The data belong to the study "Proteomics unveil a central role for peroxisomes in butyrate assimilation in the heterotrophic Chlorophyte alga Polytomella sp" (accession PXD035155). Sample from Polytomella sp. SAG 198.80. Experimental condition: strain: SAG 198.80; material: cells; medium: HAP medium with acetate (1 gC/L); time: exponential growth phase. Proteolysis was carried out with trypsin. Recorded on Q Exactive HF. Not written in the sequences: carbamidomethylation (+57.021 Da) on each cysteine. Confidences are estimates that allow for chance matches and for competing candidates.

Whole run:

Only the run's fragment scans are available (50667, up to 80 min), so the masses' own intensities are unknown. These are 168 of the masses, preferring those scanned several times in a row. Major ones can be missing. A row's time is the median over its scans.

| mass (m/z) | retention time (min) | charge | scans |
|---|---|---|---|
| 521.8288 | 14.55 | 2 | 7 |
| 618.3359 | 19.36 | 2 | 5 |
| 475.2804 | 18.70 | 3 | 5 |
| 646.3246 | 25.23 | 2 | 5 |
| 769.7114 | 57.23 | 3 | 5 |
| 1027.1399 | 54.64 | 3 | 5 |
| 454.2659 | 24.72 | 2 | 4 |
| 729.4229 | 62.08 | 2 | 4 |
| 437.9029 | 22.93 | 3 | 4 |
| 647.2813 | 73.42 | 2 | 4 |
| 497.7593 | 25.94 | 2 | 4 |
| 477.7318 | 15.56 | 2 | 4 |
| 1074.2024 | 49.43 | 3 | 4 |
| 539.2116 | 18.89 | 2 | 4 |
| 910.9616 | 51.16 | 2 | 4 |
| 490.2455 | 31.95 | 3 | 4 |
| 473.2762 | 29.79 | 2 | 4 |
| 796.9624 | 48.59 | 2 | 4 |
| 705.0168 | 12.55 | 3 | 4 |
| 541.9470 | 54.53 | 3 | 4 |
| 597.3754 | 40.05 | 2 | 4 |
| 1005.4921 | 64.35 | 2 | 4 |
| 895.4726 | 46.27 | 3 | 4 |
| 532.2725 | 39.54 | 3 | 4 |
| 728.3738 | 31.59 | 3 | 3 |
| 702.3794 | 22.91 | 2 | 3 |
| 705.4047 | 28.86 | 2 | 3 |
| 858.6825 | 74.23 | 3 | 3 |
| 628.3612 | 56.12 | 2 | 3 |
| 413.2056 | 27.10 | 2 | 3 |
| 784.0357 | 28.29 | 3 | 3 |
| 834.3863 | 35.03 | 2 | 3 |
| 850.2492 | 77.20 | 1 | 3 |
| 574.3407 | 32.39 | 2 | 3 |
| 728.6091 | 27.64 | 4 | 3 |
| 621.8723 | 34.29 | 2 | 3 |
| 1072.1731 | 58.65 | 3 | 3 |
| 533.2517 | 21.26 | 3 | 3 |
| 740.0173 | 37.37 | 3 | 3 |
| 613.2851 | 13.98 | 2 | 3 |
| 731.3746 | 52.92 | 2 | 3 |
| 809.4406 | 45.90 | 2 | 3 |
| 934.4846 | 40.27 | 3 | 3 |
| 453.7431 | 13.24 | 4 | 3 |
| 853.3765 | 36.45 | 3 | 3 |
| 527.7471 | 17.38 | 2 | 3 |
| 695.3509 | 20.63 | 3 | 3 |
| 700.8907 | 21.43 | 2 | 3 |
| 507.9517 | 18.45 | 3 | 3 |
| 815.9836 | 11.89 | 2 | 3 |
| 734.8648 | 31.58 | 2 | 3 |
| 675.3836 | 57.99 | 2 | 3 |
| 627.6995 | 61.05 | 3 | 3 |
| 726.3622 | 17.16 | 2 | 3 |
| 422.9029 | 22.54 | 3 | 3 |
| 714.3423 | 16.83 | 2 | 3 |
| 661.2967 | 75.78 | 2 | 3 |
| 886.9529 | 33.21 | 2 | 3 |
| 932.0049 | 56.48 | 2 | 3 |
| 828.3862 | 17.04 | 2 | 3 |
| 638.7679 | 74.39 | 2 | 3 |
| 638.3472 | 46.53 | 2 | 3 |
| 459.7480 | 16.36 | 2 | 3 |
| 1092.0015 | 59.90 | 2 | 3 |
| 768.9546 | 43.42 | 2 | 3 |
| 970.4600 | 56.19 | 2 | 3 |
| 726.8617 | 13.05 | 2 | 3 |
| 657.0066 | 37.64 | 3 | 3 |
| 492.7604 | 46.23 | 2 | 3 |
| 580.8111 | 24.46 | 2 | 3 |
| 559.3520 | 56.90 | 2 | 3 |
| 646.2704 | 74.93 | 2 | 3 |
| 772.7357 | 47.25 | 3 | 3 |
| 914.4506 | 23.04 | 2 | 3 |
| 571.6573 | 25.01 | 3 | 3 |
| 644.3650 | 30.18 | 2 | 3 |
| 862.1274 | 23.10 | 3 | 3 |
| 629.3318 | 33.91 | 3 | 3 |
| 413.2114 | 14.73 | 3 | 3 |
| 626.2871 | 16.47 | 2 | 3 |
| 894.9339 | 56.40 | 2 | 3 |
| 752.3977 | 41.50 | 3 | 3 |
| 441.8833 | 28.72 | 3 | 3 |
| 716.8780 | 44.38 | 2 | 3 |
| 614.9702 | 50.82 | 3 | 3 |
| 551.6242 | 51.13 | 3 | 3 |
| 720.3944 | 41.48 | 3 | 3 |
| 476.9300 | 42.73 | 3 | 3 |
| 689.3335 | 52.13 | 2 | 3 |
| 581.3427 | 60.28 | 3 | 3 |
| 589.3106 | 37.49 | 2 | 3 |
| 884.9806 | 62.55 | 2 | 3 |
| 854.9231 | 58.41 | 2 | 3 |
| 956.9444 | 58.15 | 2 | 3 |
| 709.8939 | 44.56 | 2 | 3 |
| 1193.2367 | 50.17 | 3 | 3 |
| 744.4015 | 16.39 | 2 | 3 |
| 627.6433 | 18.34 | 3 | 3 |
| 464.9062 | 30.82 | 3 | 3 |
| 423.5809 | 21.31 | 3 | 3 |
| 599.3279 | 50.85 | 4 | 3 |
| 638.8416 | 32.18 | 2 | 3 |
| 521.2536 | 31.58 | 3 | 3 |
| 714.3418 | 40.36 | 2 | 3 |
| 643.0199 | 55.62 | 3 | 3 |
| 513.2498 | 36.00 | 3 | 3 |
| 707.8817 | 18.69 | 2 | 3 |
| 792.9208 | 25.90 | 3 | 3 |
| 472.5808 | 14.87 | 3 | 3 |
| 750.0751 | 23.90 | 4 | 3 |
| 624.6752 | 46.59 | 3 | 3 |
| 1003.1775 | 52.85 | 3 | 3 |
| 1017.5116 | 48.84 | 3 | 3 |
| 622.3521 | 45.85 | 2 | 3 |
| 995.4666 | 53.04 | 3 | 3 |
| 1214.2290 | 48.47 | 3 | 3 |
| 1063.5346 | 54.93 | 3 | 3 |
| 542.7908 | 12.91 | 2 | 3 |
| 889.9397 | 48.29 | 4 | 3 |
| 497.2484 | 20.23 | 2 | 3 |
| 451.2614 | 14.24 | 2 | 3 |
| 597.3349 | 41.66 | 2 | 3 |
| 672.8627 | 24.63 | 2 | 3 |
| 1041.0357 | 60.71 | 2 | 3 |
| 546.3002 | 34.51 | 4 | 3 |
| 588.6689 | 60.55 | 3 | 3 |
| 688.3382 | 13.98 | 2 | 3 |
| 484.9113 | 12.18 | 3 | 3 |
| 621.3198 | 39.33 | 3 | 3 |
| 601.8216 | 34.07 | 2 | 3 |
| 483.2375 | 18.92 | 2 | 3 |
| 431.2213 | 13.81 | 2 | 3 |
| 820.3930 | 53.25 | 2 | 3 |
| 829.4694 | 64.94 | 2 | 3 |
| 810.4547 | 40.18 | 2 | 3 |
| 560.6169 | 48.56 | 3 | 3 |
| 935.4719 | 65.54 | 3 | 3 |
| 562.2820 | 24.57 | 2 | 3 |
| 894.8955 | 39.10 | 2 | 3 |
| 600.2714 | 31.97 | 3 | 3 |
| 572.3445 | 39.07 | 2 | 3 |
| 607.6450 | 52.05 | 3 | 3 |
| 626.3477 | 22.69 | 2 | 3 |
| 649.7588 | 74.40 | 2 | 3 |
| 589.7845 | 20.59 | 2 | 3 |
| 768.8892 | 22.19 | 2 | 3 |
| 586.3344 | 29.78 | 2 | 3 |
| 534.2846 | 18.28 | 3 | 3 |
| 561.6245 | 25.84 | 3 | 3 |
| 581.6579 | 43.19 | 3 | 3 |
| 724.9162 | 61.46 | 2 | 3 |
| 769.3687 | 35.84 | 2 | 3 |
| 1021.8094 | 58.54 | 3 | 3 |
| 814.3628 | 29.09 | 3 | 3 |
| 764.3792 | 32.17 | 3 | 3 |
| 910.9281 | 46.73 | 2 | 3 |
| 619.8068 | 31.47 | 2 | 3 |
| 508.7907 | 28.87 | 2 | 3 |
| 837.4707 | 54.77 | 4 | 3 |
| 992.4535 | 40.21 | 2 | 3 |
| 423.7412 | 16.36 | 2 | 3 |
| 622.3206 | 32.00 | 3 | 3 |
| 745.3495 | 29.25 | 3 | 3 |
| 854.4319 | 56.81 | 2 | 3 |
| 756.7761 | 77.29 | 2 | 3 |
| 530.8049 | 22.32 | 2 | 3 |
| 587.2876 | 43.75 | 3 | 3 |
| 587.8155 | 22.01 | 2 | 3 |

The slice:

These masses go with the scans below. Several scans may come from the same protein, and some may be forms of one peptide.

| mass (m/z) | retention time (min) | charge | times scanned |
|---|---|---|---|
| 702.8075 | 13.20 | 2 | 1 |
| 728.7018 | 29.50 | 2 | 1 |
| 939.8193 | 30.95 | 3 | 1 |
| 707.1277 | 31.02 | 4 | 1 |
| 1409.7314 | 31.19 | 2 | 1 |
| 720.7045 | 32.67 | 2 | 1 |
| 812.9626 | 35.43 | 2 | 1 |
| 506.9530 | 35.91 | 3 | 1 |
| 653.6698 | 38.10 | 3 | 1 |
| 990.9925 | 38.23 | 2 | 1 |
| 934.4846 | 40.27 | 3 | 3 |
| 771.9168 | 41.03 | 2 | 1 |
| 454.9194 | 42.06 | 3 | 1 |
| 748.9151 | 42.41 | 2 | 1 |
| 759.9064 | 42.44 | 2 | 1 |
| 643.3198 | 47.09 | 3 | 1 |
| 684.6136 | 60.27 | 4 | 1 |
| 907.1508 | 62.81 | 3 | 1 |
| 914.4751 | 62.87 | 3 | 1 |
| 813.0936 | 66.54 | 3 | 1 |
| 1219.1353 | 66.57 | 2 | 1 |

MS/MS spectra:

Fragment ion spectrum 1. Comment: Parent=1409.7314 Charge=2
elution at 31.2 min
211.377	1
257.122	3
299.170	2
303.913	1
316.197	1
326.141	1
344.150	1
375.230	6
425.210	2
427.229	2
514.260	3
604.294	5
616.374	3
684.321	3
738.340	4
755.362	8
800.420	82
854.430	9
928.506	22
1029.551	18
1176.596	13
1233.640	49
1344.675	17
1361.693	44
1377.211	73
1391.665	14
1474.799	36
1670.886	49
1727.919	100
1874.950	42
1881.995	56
Matched peaks:
mz,ion
257.12,internal QQ
299.17,b3+
326.14,internal QQS-H2O
344.15,internal QQS
375.23,y3+
427.23,b4+
514.26,b5+
604.29,y5+
755.36,b8-H2O+
800.42,y7+
854.43,b9-H2O+
928.51,y8+
1029.55,y9+
1233.64,y11+
1344.68,y12-NH3+
1361.69,y12+
1377.21,p-CH4SO++
1474.80,y13+
1670.89,y15+
1727.92,y16+
1874.95,y17+
1882.00,y18-CH4SO+
Best match: AVQQSTGTVAM[Oxidation]GPVIQGFTKPVNDLSR picked at isotope +1
How sure: 0.99
Alternative assignments: -
Source protein: Phosphate acetyltransferase (PPAR00522_LOCUS16379, A0A7S0VCB8, Polytomella parva)

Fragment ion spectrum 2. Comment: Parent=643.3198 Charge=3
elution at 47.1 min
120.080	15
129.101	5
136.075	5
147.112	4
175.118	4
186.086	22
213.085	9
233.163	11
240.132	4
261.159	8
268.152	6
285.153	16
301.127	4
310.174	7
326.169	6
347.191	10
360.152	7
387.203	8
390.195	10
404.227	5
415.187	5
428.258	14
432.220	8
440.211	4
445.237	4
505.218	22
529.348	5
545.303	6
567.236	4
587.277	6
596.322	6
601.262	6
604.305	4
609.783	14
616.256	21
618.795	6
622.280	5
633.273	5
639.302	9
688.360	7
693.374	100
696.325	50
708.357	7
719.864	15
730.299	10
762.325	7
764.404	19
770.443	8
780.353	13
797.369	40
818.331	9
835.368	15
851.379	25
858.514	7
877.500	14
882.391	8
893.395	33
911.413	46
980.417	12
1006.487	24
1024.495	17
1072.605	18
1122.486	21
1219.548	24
Matched peaks:
mz,ion
120.08,imm F
129.10,y1-H2O+
136.08,imm Y
147.11,y1+
186.09,b2+
213.09,internal PD
233.16,internal FI-CO
261.16,internal FI
285.15,b3+
310.17,y2+
326.17,internal PDL
360.15,internal FPD
404.23,a4+
432.22,b4+
440.21,internal PDLN
545.30,b5+
609.78,y11-H2O++
618.80,y11++
622.28,y5-NH3+
639.30,y5+
696.33,y6+
780.35,y7-NH3+
797.37,y7+
893.40,y8-H2O+
911.41,y8+
1006.49,y9-H2O+
1024.50,y9+
1122.49,y10-NH3+
1219.55,y11-NH3+
Best match: ANVFIFPDLNTGNNTYK
How sure: 0.99
Alternative assignments: -
Source protein: Phosphate acetyltransferase (PPAR00522_LOCUS16379, A0A7S0VCB8, Polytomella parva)

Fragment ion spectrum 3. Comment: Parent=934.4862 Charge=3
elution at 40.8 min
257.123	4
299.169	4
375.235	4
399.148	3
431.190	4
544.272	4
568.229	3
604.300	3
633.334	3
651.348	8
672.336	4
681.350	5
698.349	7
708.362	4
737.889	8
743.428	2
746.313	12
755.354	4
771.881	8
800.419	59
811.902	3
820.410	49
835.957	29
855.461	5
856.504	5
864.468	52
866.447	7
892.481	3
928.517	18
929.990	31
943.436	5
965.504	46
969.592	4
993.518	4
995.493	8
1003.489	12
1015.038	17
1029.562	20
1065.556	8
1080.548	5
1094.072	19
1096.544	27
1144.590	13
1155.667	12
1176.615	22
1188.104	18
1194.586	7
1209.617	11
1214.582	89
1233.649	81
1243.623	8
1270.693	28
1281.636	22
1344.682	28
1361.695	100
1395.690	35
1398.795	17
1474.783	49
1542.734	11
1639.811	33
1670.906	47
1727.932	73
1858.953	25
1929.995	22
Matched peaks:
mz,ion
257.12,internal QQ
299.17,b3+
375.24,y3+
604.30,y5+
672.34,b7+
681.35,y12++
737.89,y13++
755.35,b8-H2O+
800.42,y7+
835.96,y15++
855.46,y16-H2O++
864.47,y16++
928.52,y8+
929.99,y17++
965.50,y18++
1015.04,y19++
1029.56,y9+
1065.56,y20++
1094.07,y21++
1144.59,y22++
1176.62,y10+
1188.10,y23++
1233.65,y11+
1243.62,y24-NH3++
1344.68,y12-NH3+
1361.70,y12+
1474.78,y13+
1670.91,y15+
1727.93,y16+
1858.95,y17+
1930.00,y18+
Best match: AVQQSTGTVAMGPVIQGFTKPVNDLSR
How sure: 0.99
Alternative assignments: -
Source protein: Phosphate acetyltransferase (PPAR00522_LOCUS16379, A0A7S0VCB8, Polytomella parva)
Likely also present: IIPFGEITEYEKEGLK [z=2] - y8+ 995.49, y9+ 1096.54, y10+ 1209.62, y12+ 1395.69, y14+ 1639.81

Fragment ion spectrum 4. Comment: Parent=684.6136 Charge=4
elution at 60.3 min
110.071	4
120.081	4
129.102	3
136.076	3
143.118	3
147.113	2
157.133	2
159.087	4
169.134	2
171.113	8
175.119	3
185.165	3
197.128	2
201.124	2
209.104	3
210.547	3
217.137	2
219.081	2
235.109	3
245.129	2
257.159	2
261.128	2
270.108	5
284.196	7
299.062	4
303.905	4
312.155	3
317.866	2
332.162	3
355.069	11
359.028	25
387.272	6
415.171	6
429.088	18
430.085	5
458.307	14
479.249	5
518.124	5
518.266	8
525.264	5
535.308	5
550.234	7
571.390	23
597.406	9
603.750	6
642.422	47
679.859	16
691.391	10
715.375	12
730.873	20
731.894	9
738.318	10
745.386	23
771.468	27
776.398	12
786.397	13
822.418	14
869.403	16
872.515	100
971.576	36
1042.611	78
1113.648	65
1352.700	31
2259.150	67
Matched peaks:
mz,ion
136.08,imm Y
143.12,a2+
171.11,b2+
175.12,y1+
201.12,internal LS
257.16,y2-NH3+
270.11,internal GPD
284.20,internal AIV
312.16,internal PDV
332.16,internal AM[Oxidation]L
387.27,y3+
458.31,y4+
518.27,b5+
571.39,y5+
642.42,y6+
771.47,y7+
869.40,b8+
872.52,y8+
971.58,y9+
1042.61,y10+
1113.65,y11+
Best match: VAM[Oxidation]LSYSTLGSGAGPDVAAVTEAIAIVR
How sure: 0.90
Alternative assignments: -
Source protein: Phosphate acetyltransferase (PPAR00522_LOCUS16379, A0A7S0VCB8, Polytomella parva)

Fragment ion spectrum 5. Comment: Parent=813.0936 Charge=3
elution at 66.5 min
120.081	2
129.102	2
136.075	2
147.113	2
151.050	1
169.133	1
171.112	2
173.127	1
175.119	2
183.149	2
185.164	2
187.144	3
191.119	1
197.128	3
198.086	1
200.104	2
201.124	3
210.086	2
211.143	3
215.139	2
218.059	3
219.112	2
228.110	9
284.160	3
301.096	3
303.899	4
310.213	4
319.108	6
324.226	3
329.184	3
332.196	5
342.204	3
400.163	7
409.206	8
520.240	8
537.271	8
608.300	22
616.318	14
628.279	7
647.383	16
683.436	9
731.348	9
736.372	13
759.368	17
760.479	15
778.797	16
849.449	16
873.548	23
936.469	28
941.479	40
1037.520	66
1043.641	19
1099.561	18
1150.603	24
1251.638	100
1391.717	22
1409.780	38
Matched peaks:
mz,ion
120.08,imm F
129.10,y1-H2O+
147.11,y1+
173.13,internal TV-CO
187.14,internal TI-CO
197.13,internal TI-H2O
200.10,internal QA
201.12,internal TV
215.14,internal TI
218.06,b2+
301.10,b3-H2O+
319.11,b3+
329.18,internal INT
342.20,internal LDI
400.16,b4-H2O+
409.21,y3+
520.24,y4-NH3+
537.27,y4+
608.30,y5+
628.28,b6-H2O+
736.37,y6+
759.37,b7+
849.45,y7+
936.47,y8+
1037.52,y9+
1150.60,y10+
1251.64,y11+
Best match: GCTVLDIINTVTITSIQAQFDK
How sure: 0.99
Alternative assignments: -
Source protein: Phosphate acetyltransferase (PPAR00522_LOCUS16379, A0A7S0VCB8, Polytomella parva)

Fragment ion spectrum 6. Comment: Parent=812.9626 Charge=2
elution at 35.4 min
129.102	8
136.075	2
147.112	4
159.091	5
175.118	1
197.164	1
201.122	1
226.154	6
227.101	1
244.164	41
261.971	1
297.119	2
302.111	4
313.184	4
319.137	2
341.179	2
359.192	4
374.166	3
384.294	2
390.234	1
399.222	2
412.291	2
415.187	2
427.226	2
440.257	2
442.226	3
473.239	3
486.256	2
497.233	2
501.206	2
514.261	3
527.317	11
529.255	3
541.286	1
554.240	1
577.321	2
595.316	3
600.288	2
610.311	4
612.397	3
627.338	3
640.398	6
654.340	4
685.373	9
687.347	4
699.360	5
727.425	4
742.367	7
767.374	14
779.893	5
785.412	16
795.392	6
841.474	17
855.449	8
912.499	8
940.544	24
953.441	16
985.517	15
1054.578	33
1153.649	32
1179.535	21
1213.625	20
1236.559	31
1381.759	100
Matched peaks:
mz,ion
129.10,y1-H2O+
147.11,y1+
201.12,internal LS
226.15,y2-H2O+
244.16,y2+
313.18,internal VNV
341.18,y3-H2O+
359.19,y3+
384.29,a4+
399.22,internal LGLD
412.29,b4+
427.23,internal NVNV
442.23,internal NVID
527.32,b5+
541.29,y10-NH3++
577.32,b11++
640.40,b6+
685.37,y6+
727.43,b7+
841.47,b8+
940.54,b9+
985.52,y9+
1054.58,b10+
1153.65,b11+
1213.63,y11+
1381.76,b13+
Best match: KLGLDLSNVNVIDPK
How sure: 0.99
Alternative assignments: -
Source protein: Phosphate acetyltransferase (PPAR00522_LOCUS16379, A0A7S0VCB8, Polytomella parva)

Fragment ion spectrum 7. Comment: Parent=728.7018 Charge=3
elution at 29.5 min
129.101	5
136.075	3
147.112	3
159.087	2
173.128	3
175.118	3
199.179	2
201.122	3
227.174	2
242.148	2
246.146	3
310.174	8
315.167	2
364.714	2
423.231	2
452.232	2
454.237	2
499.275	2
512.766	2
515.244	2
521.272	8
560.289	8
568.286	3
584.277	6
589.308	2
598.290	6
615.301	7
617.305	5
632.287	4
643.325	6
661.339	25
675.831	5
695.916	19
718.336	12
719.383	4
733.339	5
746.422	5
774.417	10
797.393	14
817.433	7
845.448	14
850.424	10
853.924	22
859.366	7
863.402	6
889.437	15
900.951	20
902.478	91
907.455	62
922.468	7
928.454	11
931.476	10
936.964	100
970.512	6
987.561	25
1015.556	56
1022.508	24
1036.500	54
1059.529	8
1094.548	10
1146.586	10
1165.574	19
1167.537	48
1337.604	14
Matched peaks: no assignments
Best match: unknown

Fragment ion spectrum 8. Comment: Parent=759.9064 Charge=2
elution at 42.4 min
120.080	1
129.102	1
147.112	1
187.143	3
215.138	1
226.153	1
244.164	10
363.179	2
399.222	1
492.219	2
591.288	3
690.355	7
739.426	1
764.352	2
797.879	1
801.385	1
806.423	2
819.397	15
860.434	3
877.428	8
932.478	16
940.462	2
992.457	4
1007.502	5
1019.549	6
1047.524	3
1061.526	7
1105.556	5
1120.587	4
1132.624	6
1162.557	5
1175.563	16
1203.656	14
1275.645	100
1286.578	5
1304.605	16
Matched peaks:
mz,ion
129.10,y1-H2O+
147.11,y1+
226.15,y2-H2O+
244.16,y2+
399.22,b4+
806.42,y7+
1007.50,y9+
1120.59,y10+
1275.65,b12+
Best match: LGLDLSNVNVIDPK and a sodium ion in place of a proton (+21.982 Da), position not fixed by the fragments
How sure: 0.40
Alternative assignments: something else [0.60]
Source protein: Phosphate acetyltransferase (PPAR00522_LOCUS16379, A0A7S0VCB8, Polytomella parva), if the peptide is right

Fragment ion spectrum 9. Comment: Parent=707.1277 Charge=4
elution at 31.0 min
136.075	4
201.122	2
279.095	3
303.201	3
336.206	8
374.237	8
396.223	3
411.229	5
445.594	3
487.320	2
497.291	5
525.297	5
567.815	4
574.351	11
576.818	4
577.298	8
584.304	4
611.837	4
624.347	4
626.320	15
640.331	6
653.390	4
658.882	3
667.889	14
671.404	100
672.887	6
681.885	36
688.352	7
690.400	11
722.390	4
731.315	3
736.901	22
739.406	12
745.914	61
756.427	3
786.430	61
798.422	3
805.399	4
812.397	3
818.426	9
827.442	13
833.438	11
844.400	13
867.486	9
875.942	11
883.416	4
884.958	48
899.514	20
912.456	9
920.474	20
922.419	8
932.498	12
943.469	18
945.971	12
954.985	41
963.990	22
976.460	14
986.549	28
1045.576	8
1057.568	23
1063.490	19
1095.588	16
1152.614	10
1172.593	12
Matched peaks:
mz,ion
136.08,imm Y
201.12,internal SI
279.10,internal YD
303.20,y3+
336.21,y7++
374.24,y4+
396.22,internal GPLQ
487.32,y5+
525.30,internal PSIAGV
567.82,b10-H2O++
574.35,y6+
576.82,b10++
626.32,b5+
653.39,y7-H2O+
671.40,y7+
681.89,b12++
739.41,b6+
745.91,b13++
786.43,y8+
827.44,b14++
884.96,b15++
899.51,y9+
920.47,b16++
954.99,b17-H2O++
963.99,b17++
986.55,y10+
Best match: EKRPDIKVEGPLQYDASIDPSIAGVK
How sure: 0.98
Alternative assignments: -
Source protein: Phosphate acetyltransferase (PPAR00522_LOCUS16379, A0A7S0VCB8, Polytomella parva)

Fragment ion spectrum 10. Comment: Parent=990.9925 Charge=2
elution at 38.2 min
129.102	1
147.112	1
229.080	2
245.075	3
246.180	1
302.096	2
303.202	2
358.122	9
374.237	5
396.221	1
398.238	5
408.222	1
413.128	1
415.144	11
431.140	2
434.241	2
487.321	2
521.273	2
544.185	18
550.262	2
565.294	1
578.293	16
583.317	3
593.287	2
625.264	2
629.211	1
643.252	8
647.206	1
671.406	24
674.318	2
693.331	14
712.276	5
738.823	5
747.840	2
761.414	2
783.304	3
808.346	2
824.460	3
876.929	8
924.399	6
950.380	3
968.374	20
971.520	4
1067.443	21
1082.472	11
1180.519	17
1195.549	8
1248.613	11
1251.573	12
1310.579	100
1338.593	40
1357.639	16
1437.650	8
Compared with scan 9, the neutral mass is about 844.51 Da lighter. Shared peaks include that scan's y3+, y4+, y5+ and y7+.
Matched peaks:
mz,ion
129.10,y1-H2O+
147.11,y1+
246.18,y2+
303.20,y3+
374.24,y4+
396.22,internal GPLQ
487.32,y5+
671.41,y7+
876.93,y17++
924.40,b8+
1082.47,b10+
1195.55,b11+
1310.58,b12+
1357.64,y13+
Best match: VEGPLQYDASIDPSIAGVK, carrying a sodium ion in place of a proton (+21.982 Da) at an undetermined site
How sure: 0.90
Alternative assignments: -
Source protein: Phosphate acetyltransferase (PPAR00522_LOCUS16379, A0A7S0VCB8, Polytomella parva)

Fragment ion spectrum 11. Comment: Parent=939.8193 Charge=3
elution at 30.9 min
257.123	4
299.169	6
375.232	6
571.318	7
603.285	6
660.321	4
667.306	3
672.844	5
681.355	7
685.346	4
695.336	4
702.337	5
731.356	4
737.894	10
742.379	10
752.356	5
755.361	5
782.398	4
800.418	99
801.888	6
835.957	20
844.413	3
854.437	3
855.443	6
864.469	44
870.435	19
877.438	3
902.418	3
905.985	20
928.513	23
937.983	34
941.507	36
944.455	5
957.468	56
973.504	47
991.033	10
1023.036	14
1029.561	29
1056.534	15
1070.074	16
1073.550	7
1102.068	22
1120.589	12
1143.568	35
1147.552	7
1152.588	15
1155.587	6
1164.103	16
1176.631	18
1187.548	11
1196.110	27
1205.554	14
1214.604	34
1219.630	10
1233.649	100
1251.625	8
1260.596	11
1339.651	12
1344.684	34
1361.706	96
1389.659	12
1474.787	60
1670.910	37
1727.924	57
Relative to scan 3, this peptide measures about 16.00 Da heavier. The peaks in common include that scan's y12+, y12++, y13+, y13++, y15+, y15++, y16+ and y16++. Shifted by that mass, divided by the ion's charge: scan 3's y17++ to 937.98, y18++ to 973.50, y19++ to 1023.04, y20++ to 1073.55, y21++ to 1102.07.
Matched peaks:
mz,ion
257.12,internal QQ
299.17,b3+
375.23,y3+
672.84,y12-NH3++
681.36,y12++
737.89,y13++
755.36,b8-H2O+
800.42,y7+
835.96,y15++
854.44,b9-H2O+
864.47,y16++
905.99,y17-CH4SO++
928.51,y8+
937.98,y17++
941.51,y18-CH4SO++
973.50,y18++
991.03,y19-CH4SO++
1023.04,y19++
1029.56,y9+
1070.07,y21-CH4SO++
1073.55,y20++
1102.07,y21++
1120.59,y22-CH4SO++
1152.59,y22++
1155.59,b23-H2O++
1164.10,y23-CH4SO++
1176.63,y10+
1196.11,y23++
1233.65,y11+
1251.63,y24-NH3++
1344.68,y12-NH3+
1361.71,y12+
1474.79,y13+
1670.91,y15+
1727.92,y16+
Best match: AVQQSTGTVAM[Oxidation]GPVIQGFTKPVNDLSR
How sure: 0.99
Alternative assignments: -
Source protein: Phosphate acetyltransferase (PPAR00522_LOCUS16379, A0A7S0VCB8, Polytomella parva)
Likely also present: EISTEVKDSTDLANVASVSAGGNPEIGR [z=3] - y5+ 571.32, y7+ 742.38, y9+ 870.44, y10+ 957.47, y11+ 1056.53, y12+ 1143.57, y13+ 1214.60, b13+ 1389.66

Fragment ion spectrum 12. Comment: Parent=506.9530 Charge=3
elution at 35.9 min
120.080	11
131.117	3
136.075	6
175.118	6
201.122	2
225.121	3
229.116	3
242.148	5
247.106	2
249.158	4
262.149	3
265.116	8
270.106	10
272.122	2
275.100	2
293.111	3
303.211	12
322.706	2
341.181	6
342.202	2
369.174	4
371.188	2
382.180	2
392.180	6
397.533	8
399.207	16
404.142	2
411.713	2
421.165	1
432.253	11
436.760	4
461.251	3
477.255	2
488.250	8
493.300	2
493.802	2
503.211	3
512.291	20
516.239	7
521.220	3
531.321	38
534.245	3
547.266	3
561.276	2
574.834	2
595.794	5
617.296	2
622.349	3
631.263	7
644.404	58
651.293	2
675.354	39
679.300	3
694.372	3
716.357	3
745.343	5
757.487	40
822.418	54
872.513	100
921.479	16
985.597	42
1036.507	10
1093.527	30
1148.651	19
Matched peaks:
mz,ion
136.08,imm Y
175.12,y1+
201.12,internal ID-CO
225.12,b2-NH3+
229.12,internal ID
242.15,b2+
265.12,internal EY-CO
275.10,internal EY-H2O
293.11,internal EY
303.21,y2+
322.71,y5++
342.20,internal IDI
371.19,b3+
392.18,internal YID
432.25,y3+
436.76,y7++
493.30,y8++
493.80,y8++ 13C
516.24,b4-H2O+
521.22,internal EYID
531.32,y4+
574.83,y9++
644.40,y5+
694.37,y11-H2O++
757.49,y6+
872.51,y7+
985.60,y8+
1148.65,y9+
Best match: LQEYIDILVEKR
How sure: 0.99
Alternative assignments: -
Source protein: Phosphate acetyltransferase (PPAR00522_LOCUS16379, A0A7S0VCB8, Polytomella parva)

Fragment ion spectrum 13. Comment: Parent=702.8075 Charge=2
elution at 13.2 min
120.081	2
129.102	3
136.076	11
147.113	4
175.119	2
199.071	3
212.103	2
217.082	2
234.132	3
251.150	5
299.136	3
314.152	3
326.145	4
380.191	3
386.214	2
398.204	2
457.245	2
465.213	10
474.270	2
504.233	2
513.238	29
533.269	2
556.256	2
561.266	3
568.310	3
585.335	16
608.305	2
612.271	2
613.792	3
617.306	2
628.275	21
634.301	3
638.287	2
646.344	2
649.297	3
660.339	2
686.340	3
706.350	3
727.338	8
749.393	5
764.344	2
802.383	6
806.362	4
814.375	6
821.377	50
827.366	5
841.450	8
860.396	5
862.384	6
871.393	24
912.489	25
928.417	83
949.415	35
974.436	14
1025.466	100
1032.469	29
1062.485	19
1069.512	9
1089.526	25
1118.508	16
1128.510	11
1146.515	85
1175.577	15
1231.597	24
Matched peaks:
mz,ion
129.10,y1-H2O+
136.08,imm Y
147.11,y1+
199.07,b2-H2O+
212.10,internal PGG
217.08,b2+
299.14,internal PGGS
398.20,internal PGGSV
465.21,y4+
504.23,y10-H2O++
513.24,y10++
561.27,internal PGGSVY
628.28,y5+
638.29,y12++
727.34,y6+
814.38,y7+
871.39,y8+
928.42,y9+
1025.47,y10+
Best match: ESYPGGSVYCASK
How sure: 0.99
Alternative assignments: -
Source protein: Ketoreductase domain-containing protein (PPAR00522_LOCUS1396, A0A7S0UK52, Polytomella parva)

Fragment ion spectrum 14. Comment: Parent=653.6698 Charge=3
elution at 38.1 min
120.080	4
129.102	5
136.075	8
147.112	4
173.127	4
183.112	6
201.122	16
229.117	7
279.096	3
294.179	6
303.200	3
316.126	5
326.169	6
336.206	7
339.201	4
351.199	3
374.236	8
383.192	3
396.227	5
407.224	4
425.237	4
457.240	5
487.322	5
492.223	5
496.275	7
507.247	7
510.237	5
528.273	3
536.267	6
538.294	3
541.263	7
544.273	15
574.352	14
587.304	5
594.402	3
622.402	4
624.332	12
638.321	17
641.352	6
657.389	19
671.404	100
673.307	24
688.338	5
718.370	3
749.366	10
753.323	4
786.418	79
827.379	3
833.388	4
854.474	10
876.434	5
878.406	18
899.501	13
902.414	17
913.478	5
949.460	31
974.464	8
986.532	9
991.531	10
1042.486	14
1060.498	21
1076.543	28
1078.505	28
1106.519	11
Against scan 10, this peptide measures about 21.98 Da lighter. The peaks in common include scan 10's y1+, y3+, y4+, y5+ and y7+. Moved by the same mass: that scan's b8+ to 902.41, b10+ to 1060.50.
Matched peaks:
mz,ion
129.10,y1-H2O+
136.08,imm Y
147.11,y1+
201.12,a2+
229.12,b2+
303.20,y3+
326.17,internal IDP
336.21,y7++
339.20,internal PLQ
374.24,y4+
383.19,b4+
487.32,y5+
496.28,b5+
574.35,y6+
624.33,b6+
671.40,y7+
902.41,b8+
1042.49,b10-H2O+
1060.50,b10+
Best match: VEGPLQYDASIDPSIAGVK
How sure: 0.99
Alternative assignments: -
Source protein: Phosphate acetyltransferase (PPAR00522_LOCUS16379, A0A7S0VCB8, Polytomella parva)

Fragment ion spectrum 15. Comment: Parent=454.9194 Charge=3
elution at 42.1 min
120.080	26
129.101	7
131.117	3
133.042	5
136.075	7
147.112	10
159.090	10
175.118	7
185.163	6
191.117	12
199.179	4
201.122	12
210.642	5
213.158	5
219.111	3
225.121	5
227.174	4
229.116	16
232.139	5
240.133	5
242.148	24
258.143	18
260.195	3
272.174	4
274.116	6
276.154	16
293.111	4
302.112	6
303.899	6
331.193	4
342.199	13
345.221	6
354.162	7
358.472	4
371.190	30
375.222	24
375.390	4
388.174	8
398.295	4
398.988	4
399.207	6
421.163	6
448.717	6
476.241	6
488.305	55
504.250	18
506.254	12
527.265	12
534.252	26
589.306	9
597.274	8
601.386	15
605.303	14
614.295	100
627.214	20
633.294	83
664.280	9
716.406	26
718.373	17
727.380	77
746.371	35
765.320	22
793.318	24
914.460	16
Relative to scan 12, the neutral mass is about 156.10 Da lighter. Recurring here: that scan's b2+ and b3+. Moved by the same mass: that scan's y2+ to 147.11 (y1+ here), y3+ to 276.15 (y2+ here), y4+ to 375.22 (y3+ here), y5+ to 488.31 (y4+ here), y6+ to 601.39 (y5+ here).
Matched peaks:
mz,ion
129.10,y1-H2O+
136.08,imm Y
147.11,y1+
225.12,b2-NH3+
242.15,b2+
258.14,y2-H2O+
276.15,y2+
342.20,internal IDI
354.16,b3-NH3+
371.19,b3+
375.22,y3+
488.31,y4+
506.25,a4+
534.25,b4+
601.39,y5+
Best match: LQEYIDILVEK
How sure: 0.99
Alternative assignments: -
Source protein: Phosphate acetyltransferase (PPAR00522_LOCUS16379, A0A7S0VCB8, Polytomella parva)

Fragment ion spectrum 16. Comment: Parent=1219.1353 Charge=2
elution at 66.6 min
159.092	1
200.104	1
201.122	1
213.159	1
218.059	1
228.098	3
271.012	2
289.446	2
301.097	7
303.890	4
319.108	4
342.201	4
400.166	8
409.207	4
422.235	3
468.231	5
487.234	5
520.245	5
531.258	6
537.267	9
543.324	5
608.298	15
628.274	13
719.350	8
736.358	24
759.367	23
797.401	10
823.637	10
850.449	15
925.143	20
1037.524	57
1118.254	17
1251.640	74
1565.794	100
Same neutral mass as scan 5, in a different charge state and at about the same time. The peaks in common include scan 5's b3+, b7+, y3+, y4+, y5+, y6+, y9+ and y11+.
Matched peaks:
mz,ion
200.10,internal QA
201.12,internal TV
213.16,internal VL
218.06,b2+
301.10,b3-H2O+
319.11,b3+
342.20,internal LDI
400.17,b4-H2O+
409.21,y3+
520.25,y4-NH3+
531.26,b5+
537.27,y4+
608.30,y5+
628.27,b6-H2O+
736.36,y6+
759.37,b7+
1037.52,y9+
1251.64,y11+
1565.79,y14+
Best match: GCTVLDIINTVTITSIQAQFDK
How sure: 0.99
Alternative assignments: -
Source protein: Phosphate acetyltransferase (PPAR00522_LOCUS16379, A0A7S0VCB8, Polytomella parva)

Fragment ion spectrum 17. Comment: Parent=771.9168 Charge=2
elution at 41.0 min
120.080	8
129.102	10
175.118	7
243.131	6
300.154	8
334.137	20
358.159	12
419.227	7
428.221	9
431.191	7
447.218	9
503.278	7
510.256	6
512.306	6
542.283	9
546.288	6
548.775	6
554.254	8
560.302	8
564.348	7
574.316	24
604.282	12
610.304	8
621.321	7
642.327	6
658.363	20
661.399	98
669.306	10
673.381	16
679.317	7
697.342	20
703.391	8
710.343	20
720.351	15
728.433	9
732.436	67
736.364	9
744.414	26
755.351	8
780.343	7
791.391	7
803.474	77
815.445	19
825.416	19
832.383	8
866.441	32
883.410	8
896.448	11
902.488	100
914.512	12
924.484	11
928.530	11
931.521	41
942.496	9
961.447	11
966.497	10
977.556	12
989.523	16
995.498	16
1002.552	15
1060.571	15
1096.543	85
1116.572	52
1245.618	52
Matched peaks:
mz,ion
129.10,y1-H2O+
300.15,internal VAE
358.16,internal LED
503.28,y4+
542.28,b5+
574.32,y5+
673.38,y6+
744.41,y7+
815.45,y8+
902.49,y9+
1116.57,y11+
1245.62,y12+
Best match: LALEDVSAAVAEVQK
How sure: 0.99
Alternative assignments: -
Source protein: Uncharacterized protein (PPAR00522_LOCUS11105, A0A7S0YK74, Polytomella parva)

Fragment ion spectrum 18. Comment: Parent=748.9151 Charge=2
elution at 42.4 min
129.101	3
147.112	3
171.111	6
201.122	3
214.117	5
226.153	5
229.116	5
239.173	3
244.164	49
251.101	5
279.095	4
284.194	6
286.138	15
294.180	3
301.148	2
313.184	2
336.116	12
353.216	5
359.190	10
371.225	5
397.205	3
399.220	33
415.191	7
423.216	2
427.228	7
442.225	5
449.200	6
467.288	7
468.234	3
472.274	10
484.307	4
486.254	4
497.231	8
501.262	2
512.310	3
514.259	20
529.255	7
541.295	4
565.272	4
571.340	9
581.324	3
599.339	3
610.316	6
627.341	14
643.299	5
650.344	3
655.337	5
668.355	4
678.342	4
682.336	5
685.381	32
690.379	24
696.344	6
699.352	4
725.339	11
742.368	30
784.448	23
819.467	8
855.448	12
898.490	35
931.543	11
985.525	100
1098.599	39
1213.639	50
Compared with scan 6, the neutral mass is about 128.09 Da lighter. The peaks in common include that scan's y1+, y2+, y3+, y6+, y9+ and y11+. Moved by the same mass: scan 6's b4+ to 284.19 (b3+ here), b5+ to 399.22 (b4+ here), b7+ to 599.34 (b6+ here).
Matched peaks:
mz,ion
129.10,y1-H2O+
147.11,y1+
171.11,b2+
201.12,internal LS
214.12,internal NV
226.15,y2-H2O+
229.12,internal LD
244.16,y2+
284.19,b3+
286.14,internal GLD
301.15,internal SNV
313.18,internal VNV
359.19,y3+
371.23,a4+
399.22,b4+
415.19,internal SNVN
427.23,internal NVNV
442.23,internal NVID
472.27,y4+
541.30,y10-NH3++
571.34,y5+
581.32,b6-H2O+
599.34,b6+
668.36,y6-NH3+
685.38,y6+
696.34,b7-NH3+
784.45,y7+
898.49,y8+
985.53,y9+
1098.60,y10+
1213.64,y11+
Best match: LGLDLSNVNVIDPK
How sure: 0.99
Alternative assignments: -
Source protein: Phosphate acetyltransferase (PPAR00522_LOCUS16379, A0A7S0VCB8, Polytomella parva)

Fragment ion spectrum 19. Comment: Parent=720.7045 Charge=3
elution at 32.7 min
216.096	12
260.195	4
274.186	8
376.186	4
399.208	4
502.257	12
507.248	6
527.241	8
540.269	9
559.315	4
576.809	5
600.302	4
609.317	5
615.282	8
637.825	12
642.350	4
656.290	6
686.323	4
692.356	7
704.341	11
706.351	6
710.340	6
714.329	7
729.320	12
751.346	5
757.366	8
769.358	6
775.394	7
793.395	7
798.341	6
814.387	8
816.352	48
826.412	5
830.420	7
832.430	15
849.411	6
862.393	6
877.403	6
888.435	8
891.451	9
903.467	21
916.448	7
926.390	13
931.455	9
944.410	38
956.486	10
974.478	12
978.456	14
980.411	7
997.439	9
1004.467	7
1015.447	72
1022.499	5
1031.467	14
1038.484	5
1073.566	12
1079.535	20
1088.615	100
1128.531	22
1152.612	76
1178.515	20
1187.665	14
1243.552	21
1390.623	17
Matched peaks:
mz,ion
216.10,b2+
274.19,y2+
576.81,y10++
642.35,y6-CH4SO+
706.35,y6+
956.49,y8+
1088.62,y10-CH4SO+
1152.61,y10+
Best match: SQLTSTYQVPVHIVAM[Oxidation]DVR
How sure: 0.90
Alternative assignments: -
Source protein: Ketoreductase domain-containing protein (PPAR00522_LOCUS1396, A0A7S0UK52, Polytomella parva)

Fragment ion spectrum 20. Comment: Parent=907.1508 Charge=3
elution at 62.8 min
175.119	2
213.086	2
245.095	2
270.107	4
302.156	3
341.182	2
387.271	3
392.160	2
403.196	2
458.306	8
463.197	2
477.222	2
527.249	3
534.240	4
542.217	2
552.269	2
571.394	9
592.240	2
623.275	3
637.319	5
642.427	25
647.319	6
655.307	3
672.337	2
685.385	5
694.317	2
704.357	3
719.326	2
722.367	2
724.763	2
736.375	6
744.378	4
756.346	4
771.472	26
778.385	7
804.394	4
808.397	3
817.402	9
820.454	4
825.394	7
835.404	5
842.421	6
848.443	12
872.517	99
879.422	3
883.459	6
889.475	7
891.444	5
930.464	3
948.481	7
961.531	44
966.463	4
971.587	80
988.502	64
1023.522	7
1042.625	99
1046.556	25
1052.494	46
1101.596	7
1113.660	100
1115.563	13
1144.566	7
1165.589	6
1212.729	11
Against scan 4, this peptide measures about 15.99 Da lighter. Recurring here: that scan's y4+, y5+, y6+, y7+, y8+, y9+, y10+ and y11+.
Matched peaks:
mz,ion
175.12,y1+
213.09,internal PD
270.11,internal GPD
302.16,b3+
387.27,y3+
458.31,y4+
571.39,y5+
642.43,y6+
647.32,b6-H2O+
771.47,y7+
835.40,b8-H2O+
872.52,y8+
948.48,b9-H2O+
971.59,y9+
1023.52,b10+
1042.63,y10+
1113.66,y11+
1212.73,y12+
Best match: VAMLSYSTLGSGAGPDVAAVTEAIAIVR
How sure: 0.90
Alternative assignments: -
Source protein: Phosphate acetyltransferase (PPAR00522_LOCUS16379, A0A7S0VCB8, Polytomella parva)

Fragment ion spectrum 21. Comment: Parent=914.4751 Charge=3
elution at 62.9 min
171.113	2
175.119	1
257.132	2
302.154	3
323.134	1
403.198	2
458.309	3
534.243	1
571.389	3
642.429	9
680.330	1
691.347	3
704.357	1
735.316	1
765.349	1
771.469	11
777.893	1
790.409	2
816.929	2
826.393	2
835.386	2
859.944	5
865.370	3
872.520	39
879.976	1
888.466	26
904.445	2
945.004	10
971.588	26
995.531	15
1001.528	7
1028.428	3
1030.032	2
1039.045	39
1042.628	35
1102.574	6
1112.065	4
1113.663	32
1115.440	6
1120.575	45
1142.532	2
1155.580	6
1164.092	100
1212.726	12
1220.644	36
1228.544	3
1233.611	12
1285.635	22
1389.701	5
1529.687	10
Relative to scan 20, the neutral mass is about 21.97 Da heavier. The peaks in common include scan 20's y5+, y6+, y7+, y8+, y9+, y10+, y11+ and y12+.
Matched peaks:
mz,ion
171.11,b2+
175.12,y1+
302.15,b3+
403.20,internal AMLS
458.31,y4+
571.39,y5+
642.43,y6+
771.47,y7+
859.94,y18++
872.52,y8+
888.47,y19++
945.00,y20++
971.59,y9+
995.53,y21++
1030.03,y22-H2O++
1039.05,y22++
1042.63,y10+
1112.07,y23-NH3++
1113.66,y11+
1120.58,y23++
1155.58,y24-NH3++
1164.09,y24++
1212.73,y12+
1220.64,y25++
1529.69,b16+
Best match: VAMLSYSTLGSGAGPDVAAVTEAIAIVR and a sodium ion in place of a proton (+21.982 Da), position not fixed by the fragments
How sure: 0.90
Alternative assignments: -
Source protein: Phosphate acetyltransferase (PPAR00522_LOCUS16379, A0A7S0VCB8, Polytomella parva)

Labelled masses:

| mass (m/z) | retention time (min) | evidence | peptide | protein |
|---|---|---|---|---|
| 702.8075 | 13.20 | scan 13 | ESYPGGSVYCASK | Ketoreductase domain-containing protein (A0A7S0UK52) |
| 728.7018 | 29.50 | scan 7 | unlabelled | - |
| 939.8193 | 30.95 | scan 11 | AVQQSTGTVAM[Oxidation]GPVIQGFTKPVNDLSR | Phosphate acetyltransferase (A0A7S0VCB8) |
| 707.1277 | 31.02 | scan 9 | EKRPDIKVEGPLQYDASIDPSIAGVK | Phosphate acetyltransferase (A0A7S0VCB8) |
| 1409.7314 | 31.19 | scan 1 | AVQQSTGTVAM[Oxidation]GPVIQGFTKPVNDLSR picked at isotope +1 | Phosphate acetyltransferase (A0A7S0VCB8) |
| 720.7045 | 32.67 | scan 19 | SQLTSTYQVPVHIVAM[Oxidation]DVR | Ketoreductase domain-containing protein (A0A7S0UK52) |
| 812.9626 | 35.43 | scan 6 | KLGLDLSNVNVIDPK | Phosphate acetyltransferase (A0A7S0VCB8) |
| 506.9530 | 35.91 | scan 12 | LQEYIDILVEKR | Phosphate acetyltransferase (A0A7S0VCB8) |
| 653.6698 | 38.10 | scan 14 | VEGPLQYDASIDPSIAGVK | Phosphate acetyltransferase (A0A7S0VCB8) |
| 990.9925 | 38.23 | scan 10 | VEGPLQYDASIDPSIAGVK plus a sodium ion in place of a proton (+21.982 Da), site not determined | Phosphate acetyltransferase (A0A7S0VCB8) |
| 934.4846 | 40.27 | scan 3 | AVQQSTGTVAMGPVIQGFTKPVNDLSR | Phosphate acetyltransferase (A0A7S0VCB8) |
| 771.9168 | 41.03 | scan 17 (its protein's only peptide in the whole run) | LALEDVSAAVAEVQK | Uncharacterized protein (A0A7S0YK74) (rests on one peptide) |
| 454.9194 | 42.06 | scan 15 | LQEYIDILVEK | Phosphate acetyltransferase (A0A7S0VCB8) |
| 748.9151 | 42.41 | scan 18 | LGLDLSNVNVIDPK | Phosphate acetyltransferase (A0A7S0VCB8) |
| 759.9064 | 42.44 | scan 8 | LGLDLSNVNVIDPK with a sodium ion in place of a proton (+21.982 Da); the site is not settled (only a guess) | Phosphate acetyltransferase (A0A7S0VCB8), if the peptide is right |
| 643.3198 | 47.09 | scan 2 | ANVFIFPDLNTGNNTYK | Phosphate acetyltransferase (A0A7S0VCB8) |
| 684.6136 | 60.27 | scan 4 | VAM[Oxidation]LSYSTLGSGAGPDVAAVTEAIAIVR | Phosphate acetyltransferase (A0A7S0VCB8) |
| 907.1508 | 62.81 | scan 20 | VAMLSYSTLGSGAGPDVAAVTEAIAIVR | Phosphate acetyltransferase (A0A7S0VCB8) |
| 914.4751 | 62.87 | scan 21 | VAMLSYSTLGSGAGPDVAAVTEAIAIVR and a sodium ion in place of a proton (+21.982 Da), position not fixed by the fragments | Phosphate acetyltransferase (A0A7S0VCB8) |
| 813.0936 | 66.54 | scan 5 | GCTVLDIINTVTITSIQAQFDK | Phosphate acetyltransferase (A0A7S0VCB8) |
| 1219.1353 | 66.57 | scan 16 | GCTVLDIINTVTITSIQAQFDK | Phosphate acetyltransferase (A0A7S0VCB8) |

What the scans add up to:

- Scans 1, 2, 3, 4, 5, 6, 9, 10, 11, 12, 14, 15, 16, 18, 20 and 21: 10 peptides of Phosphate acetyltransferase (PPAR00522_LOCUS16379, A0A7S0VCB8, Polytomella parva). These scans cover residues 310-324, 329-340, 450-503 and 514-579 of its 583 residues. Scan 8 may belong here too.
- Scans 13 and 19: 2 peptides of Ketoreductase domain-containing protein (PPAR00522_LOCUS1396, A0A7S0UK52, Polytomella parva). These scans cover residues 58-76 and 159-171 of its 267 residues.